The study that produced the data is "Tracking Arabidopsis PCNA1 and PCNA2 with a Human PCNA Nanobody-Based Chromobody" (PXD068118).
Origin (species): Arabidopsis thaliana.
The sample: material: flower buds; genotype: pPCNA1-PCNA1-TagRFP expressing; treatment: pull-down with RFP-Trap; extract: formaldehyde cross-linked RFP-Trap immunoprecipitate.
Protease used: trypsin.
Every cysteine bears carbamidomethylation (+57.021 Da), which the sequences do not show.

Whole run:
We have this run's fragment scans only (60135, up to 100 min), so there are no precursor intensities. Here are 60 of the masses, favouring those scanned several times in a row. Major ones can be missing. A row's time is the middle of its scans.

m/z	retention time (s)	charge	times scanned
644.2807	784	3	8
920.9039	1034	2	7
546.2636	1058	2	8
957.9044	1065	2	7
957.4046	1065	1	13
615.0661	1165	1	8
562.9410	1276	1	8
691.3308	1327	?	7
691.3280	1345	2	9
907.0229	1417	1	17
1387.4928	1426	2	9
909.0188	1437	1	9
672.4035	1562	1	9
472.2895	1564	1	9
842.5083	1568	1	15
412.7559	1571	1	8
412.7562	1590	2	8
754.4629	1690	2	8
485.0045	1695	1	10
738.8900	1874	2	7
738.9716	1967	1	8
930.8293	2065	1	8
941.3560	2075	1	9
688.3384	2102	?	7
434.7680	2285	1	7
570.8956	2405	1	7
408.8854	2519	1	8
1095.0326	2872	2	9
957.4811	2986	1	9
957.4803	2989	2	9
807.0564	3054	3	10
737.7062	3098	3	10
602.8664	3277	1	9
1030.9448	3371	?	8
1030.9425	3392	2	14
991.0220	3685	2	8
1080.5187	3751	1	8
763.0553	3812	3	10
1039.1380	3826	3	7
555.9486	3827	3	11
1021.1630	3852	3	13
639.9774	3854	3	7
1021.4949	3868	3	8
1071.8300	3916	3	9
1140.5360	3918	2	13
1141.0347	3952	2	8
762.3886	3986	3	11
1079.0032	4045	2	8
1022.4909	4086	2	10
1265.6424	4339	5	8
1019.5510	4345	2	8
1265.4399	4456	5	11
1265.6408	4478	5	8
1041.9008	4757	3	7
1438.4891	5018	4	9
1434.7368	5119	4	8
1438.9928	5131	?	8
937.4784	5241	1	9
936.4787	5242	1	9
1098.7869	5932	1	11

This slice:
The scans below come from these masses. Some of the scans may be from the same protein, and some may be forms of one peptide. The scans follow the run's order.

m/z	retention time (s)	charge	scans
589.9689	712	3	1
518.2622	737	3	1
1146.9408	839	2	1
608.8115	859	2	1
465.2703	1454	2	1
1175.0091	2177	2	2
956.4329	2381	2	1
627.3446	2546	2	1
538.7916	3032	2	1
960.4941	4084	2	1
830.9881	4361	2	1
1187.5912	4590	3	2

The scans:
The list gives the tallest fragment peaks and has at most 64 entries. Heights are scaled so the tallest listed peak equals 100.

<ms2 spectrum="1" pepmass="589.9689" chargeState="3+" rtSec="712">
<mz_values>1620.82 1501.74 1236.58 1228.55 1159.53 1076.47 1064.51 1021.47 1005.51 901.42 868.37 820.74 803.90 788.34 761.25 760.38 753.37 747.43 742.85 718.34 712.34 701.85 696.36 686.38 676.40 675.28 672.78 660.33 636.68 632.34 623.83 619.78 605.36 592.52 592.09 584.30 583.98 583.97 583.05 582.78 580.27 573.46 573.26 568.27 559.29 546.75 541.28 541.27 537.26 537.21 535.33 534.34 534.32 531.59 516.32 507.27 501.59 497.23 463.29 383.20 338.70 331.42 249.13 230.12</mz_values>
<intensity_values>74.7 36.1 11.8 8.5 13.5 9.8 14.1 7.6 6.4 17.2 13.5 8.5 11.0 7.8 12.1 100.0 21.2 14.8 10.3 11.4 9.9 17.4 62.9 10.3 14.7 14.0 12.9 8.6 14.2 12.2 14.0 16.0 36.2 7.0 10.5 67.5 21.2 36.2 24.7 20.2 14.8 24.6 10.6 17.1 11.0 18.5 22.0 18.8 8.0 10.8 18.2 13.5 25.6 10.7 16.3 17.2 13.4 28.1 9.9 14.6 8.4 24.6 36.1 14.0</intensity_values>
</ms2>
Marked peaks: 463.29 (y_4); 534.32 (y_5 +A); 605.36 (y_6 +A); 676.40 (y_7 +A); 338.70 (y_7^2+); 747.43 (y_8 +A); 1005.51 (y_10 +EE); 696.36 (y_13^2+ +ETR); 760.38 (y_14^2+ +Q); 1620.82 (y_15 +T); 249.13 (b_2 +FT); 1021.47 (b_8); 546.75 (b_9^2+ +A); 516.32 (y_5-18); 1501.74 (y_14-18); 573.26 (b_10-18^2+); 583.97 (precursor-18^3+); 584.30 (precursor-17^3+); 230.12 (TQ internal)
Top hit: FTQETREEAAAATKSK [99%]

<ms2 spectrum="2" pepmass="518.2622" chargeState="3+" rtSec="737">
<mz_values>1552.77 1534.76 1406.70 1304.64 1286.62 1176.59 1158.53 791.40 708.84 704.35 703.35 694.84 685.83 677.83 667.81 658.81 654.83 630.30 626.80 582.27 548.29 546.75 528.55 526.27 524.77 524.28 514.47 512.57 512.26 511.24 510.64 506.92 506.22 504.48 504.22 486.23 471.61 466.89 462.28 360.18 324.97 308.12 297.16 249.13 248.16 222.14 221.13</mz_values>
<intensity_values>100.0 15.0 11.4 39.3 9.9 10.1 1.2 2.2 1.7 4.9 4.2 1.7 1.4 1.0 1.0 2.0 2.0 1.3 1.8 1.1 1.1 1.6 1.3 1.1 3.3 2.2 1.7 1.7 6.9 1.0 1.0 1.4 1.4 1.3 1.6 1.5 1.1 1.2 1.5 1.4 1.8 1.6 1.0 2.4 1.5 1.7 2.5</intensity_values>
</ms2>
Marked peaks: 248.16 (y_2 +TK); 524.28 (y_10^2+); 1176.59 (y_11 +E); 1304.64 (y_12 +Q); 703.35 (y_13^2+ +T); 506.22 (b_4); 511.24 (b_8^2+); 546.75 (b_9^2+ +A); 582.27 (b_10^2+ +A); 222.14 (y_5-18^2+); 1286.62 (y_12-18); 694.84 (y_13-17^2+); 221.13 (a_2); 512.26 (precursor-18^3+); 1552.77 (precursor); 486.23 (REEA internal)
Top hit: FTQETREEAAAATK [99%]

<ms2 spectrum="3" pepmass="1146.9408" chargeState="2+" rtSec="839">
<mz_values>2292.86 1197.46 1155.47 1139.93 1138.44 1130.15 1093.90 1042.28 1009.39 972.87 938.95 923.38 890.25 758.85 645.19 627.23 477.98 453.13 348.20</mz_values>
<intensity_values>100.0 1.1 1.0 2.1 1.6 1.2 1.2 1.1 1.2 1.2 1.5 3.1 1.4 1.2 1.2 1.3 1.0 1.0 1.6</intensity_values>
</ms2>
Marked peaks: 923.38 (y_11); 1009.39 (y_23^2+); 1138.44 (precursor-17^2+); 2292.86 (precursor)
Top hit: GMSGGSESEEGMSGSEGGMSGGGGSK [60%]

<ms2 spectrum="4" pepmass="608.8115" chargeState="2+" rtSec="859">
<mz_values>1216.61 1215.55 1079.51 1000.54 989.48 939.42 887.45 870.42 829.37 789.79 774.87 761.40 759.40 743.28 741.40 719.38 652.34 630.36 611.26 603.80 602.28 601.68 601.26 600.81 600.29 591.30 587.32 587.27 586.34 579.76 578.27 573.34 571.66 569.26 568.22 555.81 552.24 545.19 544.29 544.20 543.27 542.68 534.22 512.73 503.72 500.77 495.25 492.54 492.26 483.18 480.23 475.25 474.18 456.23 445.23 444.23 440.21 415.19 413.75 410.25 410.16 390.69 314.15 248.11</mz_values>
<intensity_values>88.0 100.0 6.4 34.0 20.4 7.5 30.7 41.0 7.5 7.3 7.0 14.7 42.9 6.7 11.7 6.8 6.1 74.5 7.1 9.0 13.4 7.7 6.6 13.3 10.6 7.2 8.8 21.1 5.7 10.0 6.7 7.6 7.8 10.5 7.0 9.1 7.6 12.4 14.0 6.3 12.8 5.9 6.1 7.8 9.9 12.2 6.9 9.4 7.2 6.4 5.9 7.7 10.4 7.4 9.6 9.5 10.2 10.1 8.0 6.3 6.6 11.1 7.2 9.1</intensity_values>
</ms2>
Marked peaks: 573.34 (y_5); 630.36 (y_6 +G); 759.40 (y_7 +E); 887.45 (y_8 +Q); 444.23 (y_8^2+); 1000.54 (y_9 +I); 500.77 (y_9^2+); 544.29 (y_10^2+ +S); 587.27 (b_5); 829.37 (b_8 +GGQ); 741.40 (y_7-18); 870.42 (y_8-17); 492.26 (y_9-17^2+); 440.21 (b_4-18); 569.26 (b_5-18); 939.42 (b_9-18); 600.29 (precursor-17^2+); 1216.61 (precursor)
Top hit: ESIQEGGQQLK [99%]

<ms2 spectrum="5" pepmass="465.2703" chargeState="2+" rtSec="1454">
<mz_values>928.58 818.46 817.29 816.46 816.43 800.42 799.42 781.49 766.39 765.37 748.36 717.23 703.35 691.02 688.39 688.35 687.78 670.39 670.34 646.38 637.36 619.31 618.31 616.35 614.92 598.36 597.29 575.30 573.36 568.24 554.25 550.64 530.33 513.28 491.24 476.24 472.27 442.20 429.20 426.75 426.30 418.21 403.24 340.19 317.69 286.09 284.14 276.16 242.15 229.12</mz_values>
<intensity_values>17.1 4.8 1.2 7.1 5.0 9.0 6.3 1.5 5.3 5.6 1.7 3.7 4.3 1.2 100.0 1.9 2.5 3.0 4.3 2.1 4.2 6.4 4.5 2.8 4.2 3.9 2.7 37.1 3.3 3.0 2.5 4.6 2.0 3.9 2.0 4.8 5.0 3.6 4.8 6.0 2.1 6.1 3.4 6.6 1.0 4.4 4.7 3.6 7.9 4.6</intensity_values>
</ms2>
Marked peaks: 276.16 (y_2 +EK); 476.24 (y_4 +EA); 575.30 (y_5 +V); 688.39 (y_6 +L); 816.46 (y_7 +Q); 242.15 (b_2 +LQ); 670.39 (y_6-18); 799.42 (y_7-17); 637.36 (b_6-17); 766.39 (b_7-17); 429.20 (VEAE internal)
Top hit: LQLVEAEK [75%]

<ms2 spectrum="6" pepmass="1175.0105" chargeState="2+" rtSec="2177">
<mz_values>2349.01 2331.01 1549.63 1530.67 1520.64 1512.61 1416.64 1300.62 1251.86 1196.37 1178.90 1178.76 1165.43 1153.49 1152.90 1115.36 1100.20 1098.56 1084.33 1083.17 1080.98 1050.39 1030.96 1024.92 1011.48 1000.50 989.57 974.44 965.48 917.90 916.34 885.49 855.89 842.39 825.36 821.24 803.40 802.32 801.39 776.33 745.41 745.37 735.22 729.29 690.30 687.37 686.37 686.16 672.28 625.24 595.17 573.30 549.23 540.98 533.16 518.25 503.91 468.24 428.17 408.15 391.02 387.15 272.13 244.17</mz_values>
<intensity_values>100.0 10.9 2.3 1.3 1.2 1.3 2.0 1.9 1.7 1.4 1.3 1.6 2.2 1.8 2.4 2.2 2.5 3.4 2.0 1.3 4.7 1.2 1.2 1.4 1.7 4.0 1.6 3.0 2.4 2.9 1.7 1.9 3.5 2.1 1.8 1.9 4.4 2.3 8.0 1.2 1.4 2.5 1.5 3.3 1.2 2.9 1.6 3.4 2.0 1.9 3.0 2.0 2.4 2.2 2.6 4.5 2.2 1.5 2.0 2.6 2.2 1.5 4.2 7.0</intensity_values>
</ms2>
Marked peaks: 244.17 (y_2 +PK); 686.37 (y_6); 801.39 (y_7 +D); 1098.56 (y_10 +PTV); 1300.62 (y_12 +DS); 1530.67 (y_14 +DD); 1080.98 (y_20^2+); 518.25 (b_5); 690.30 (b_7 +GD); 672.28 (b_7-18); 916.34 (b_9-18); 2349.01 (precursor)
Top hit: STTLDGDEDDDSPTVDEAELPK [90%]

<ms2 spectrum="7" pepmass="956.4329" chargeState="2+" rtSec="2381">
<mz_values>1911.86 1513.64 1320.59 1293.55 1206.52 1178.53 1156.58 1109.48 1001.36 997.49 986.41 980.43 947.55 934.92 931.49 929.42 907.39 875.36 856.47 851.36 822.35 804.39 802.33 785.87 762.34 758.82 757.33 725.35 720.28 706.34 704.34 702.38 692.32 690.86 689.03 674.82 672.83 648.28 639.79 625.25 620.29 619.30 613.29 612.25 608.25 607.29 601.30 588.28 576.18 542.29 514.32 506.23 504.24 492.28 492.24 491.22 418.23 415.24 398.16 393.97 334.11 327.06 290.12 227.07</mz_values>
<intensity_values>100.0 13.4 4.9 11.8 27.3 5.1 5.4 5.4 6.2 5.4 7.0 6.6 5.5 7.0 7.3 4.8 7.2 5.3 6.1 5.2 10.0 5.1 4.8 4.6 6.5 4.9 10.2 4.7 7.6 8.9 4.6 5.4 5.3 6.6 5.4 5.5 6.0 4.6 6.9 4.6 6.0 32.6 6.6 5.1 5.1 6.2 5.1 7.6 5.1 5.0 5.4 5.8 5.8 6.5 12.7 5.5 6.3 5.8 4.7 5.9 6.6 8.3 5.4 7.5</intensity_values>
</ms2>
Marked peaks: 492.28 (y_4); 980.43 (y_8); 1109.48 (y_9 +E); 1206.52 (y_10 +P); 1293.55 (y_11 +S); 1513.64 (y_13 +GY); 757.33 (y_13^2+); 619.30 (b_6); 706.34 (b_7 +S); 720.28 (y_12-17^2+); 601.30 (b_6-18); 1911.86 (precursor)
Top hit: VLGEGYSPEDEEDMTIK [90%]

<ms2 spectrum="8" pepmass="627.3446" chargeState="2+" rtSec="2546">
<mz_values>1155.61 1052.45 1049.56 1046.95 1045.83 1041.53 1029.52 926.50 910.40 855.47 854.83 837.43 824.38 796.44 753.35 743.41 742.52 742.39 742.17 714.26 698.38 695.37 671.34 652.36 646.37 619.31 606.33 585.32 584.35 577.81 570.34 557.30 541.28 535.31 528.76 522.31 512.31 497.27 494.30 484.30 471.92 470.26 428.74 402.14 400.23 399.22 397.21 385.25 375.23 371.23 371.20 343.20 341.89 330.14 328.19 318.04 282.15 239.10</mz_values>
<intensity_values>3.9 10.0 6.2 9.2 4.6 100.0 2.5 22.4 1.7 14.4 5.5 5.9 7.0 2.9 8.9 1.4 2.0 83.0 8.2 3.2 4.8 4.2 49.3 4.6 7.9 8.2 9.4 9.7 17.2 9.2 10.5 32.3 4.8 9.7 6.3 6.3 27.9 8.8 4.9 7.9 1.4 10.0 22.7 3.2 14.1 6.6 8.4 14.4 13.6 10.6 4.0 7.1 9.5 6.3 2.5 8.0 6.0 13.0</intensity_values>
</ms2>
Marked peaks: 557.30 (y_5); 671.34 (y_6 +N); 742.39 (y_7 +A); 855.47 (y_8 +L); 926.50 (y_9 +A); 1041.53 (y_10 +N[Deamidated]); 577.81 (y_11^2+ +I); 328.19 (b_3 +VIN[Deamidated]); 399.22 (b_4 +A); 512.31 (b_5 +L); 330.14 (y_3-17); 494.30 (b_5-18)
Top hit: VIN[Deamidated]ALANPIDGR [99%]

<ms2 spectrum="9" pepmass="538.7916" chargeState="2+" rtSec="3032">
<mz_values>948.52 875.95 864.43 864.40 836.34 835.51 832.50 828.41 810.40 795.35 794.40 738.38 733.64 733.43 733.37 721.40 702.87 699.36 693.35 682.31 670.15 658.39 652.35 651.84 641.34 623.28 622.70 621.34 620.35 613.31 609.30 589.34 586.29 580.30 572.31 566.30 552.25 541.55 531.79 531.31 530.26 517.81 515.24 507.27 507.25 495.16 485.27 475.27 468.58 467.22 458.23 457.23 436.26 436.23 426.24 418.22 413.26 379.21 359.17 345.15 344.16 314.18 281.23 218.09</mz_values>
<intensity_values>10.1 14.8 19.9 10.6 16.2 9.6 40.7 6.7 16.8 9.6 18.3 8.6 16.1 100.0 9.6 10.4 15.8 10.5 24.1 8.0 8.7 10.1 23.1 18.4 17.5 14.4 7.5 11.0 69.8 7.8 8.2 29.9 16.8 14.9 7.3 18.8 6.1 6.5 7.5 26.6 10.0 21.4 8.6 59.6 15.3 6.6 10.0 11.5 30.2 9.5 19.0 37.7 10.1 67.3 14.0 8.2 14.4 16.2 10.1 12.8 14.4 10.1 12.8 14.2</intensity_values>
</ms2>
Marked peaks: 379.21 (y_3 +FGR); 436.23 (y_4 +G); 507.27 (y_5 +A); 620.35 (y_6 +I); 733.43 (y_7 +L); 832.50 (y_8 +V); 457.23 (b_4); 641.34 (b_6 +IA); 418.22 (y_4-18)
Top hit: DEVLIAGFGR [99%]

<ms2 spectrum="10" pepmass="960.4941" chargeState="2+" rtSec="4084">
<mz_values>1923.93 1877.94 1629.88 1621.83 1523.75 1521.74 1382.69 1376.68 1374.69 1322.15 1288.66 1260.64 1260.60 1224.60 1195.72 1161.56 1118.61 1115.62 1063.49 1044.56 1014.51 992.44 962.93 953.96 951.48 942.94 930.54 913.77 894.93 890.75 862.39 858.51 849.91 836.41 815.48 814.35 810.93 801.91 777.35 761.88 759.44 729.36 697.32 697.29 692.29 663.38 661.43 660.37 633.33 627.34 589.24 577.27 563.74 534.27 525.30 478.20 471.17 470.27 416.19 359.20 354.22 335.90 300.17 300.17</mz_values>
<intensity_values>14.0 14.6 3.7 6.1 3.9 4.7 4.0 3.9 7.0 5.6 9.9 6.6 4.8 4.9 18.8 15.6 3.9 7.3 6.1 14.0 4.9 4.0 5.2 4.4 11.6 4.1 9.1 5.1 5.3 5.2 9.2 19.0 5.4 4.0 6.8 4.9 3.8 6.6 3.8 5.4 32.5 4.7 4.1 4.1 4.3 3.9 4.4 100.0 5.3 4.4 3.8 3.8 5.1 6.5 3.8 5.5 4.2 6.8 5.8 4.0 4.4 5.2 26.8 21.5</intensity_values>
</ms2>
Marked peaks: 660.37 (y_6); 759.44 (y_7 +V); 858.51 (y_8 +V); 1044.56 (y_10 +DA); 1115.62 (y_11 +A); 1374.69 (y_14 +SGD); 1521.74 (y_15 +F); 810.93 (y_16^2+ +V); 300.17 (b_2 +IW); 633.33 (b_5 +VFS); 1161.56 (b_11); 1260.64 (b_12 +V); 801.91 (y_16-18^2+); 894.93 (y_17-18^2+); 951.48 (precursor-18^2+)
Top hit: IWVFSGDADAVVPVTSTR [99%]

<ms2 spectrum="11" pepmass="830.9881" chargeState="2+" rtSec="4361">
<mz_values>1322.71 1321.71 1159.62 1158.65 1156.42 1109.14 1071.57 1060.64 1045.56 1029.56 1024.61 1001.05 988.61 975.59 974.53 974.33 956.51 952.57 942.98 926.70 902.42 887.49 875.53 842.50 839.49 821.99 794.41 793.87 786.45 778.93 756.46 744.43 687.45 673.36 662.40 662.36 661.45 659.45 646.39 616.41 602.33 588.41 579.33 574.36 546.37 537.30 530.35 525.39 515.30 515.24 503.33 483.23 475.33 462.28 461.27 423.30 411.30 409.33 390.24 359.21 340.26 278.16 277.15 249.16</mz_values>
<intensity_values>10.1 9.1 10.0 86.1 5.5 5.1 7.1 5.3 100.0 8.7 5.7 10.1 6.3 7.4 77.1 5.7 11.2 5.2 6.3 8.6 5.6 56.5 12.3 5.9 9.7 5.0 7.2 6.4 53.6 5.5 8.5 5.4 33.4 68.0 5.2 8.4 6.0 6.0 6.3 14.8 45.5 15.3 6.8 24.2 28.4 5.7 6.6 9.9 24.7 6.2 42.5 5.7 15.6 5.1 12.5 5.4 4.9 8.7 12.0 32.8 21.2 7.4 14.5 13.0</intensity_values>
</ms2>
Marked peaks: no assignments
Top hit: not identified

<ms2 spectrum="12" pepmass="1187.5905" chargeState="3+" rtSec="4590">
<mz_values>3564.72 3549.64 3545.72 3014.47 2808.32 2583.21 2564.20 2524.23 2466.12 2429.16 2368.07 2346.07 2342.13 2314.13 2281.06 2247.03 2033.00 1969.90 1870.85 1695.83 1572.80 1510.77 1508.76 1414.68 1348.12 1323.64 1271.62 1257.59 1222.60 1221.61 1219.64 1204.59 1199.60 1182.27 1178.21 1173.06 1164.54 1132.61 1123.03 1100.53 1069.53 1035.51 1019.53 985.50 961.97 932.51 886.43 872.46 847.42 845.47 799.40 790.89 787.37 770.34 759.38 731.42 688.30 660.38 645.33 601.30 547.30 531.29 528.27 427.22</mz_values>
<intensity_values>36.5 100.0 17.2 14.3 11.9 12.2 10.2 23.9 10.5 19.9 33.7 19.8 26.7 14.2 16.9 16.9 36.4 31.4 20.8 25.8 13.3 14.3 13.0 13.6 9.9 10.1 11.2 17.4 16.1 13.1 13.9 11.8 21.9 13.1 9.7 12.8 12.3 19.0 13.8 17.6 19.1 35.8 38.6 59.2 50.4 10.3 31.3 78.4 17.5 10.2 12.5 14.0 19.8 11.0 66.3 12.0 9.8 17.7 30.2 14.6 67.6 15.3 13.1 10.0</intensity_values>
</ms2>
Marked peaks: 731.42 (y_6); 845.47 (y_7 +N); 932.51 (y_8 +S); 1019.53 (y_9 +S); 1132.61 (y_10 +L); 1219.64 (y_11 +S); 1510.77 (y_14 +SGF); 1069.53 (b_20^2+); 2342.13 (b_22 +GF); 2429.16 (b_23 +S); 1271.62 (b_24^2+ +L); 847.42 (y_16-17^2+); 1572.80 (b_15-17); 2033.00 (b_19-18); 2524.23 (b_24-18); 2314.13 (a_22)
Top hit: ESEGGLFKPTDTLTLTCTVSGFSLSSNTVAWVR [40%]

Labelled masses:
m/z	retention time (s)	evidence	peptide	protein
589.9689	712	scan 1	FTQETREEAAAATKSK	GHS1
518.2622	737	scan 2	FTQETREEAAAATK	GHS1
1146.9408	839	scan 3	GMSGGSESEEGMSGSEGGMSGGGGSK (uncertain)	GRP17, if the peptide is right
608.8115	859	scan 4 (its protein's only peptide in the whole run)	ESIQEGGQQLK	MGN6.21 (rests on one peptide)
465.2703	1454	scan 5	LQLVEAEK (uncertain)	VHA-E1 (or a close relative), if the peptide is right
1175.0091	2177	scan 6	STTLDGDEDDDSPTVDEAELPK	DCP5
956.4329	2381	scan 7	VLGEGYSPEDEEDMTIK	CLO (or a close relative)
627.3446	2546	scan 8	VIN[Deamidated]ALANPIDGR	atpA
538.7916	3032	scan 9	DEVLIAGFGR	RPS23A (or a close relative)
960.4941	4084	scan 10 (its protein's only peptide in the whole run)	IWVFSGDADAVVPVTSTR	SCPL29 (rests on one peptide)
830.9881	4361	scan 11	unassigned	-
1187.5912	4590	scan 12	ESEGGLFKPTDTLTLTCTVSGFSLSSNTVAWVR (only a guess)	-

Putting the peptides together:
- Scans 1 and 2: 2 peptides of Ribosomal protein S21 family protein (GHS1, A0A1I9LRJ3). These scans cover residues 150-165 of its 218 residues.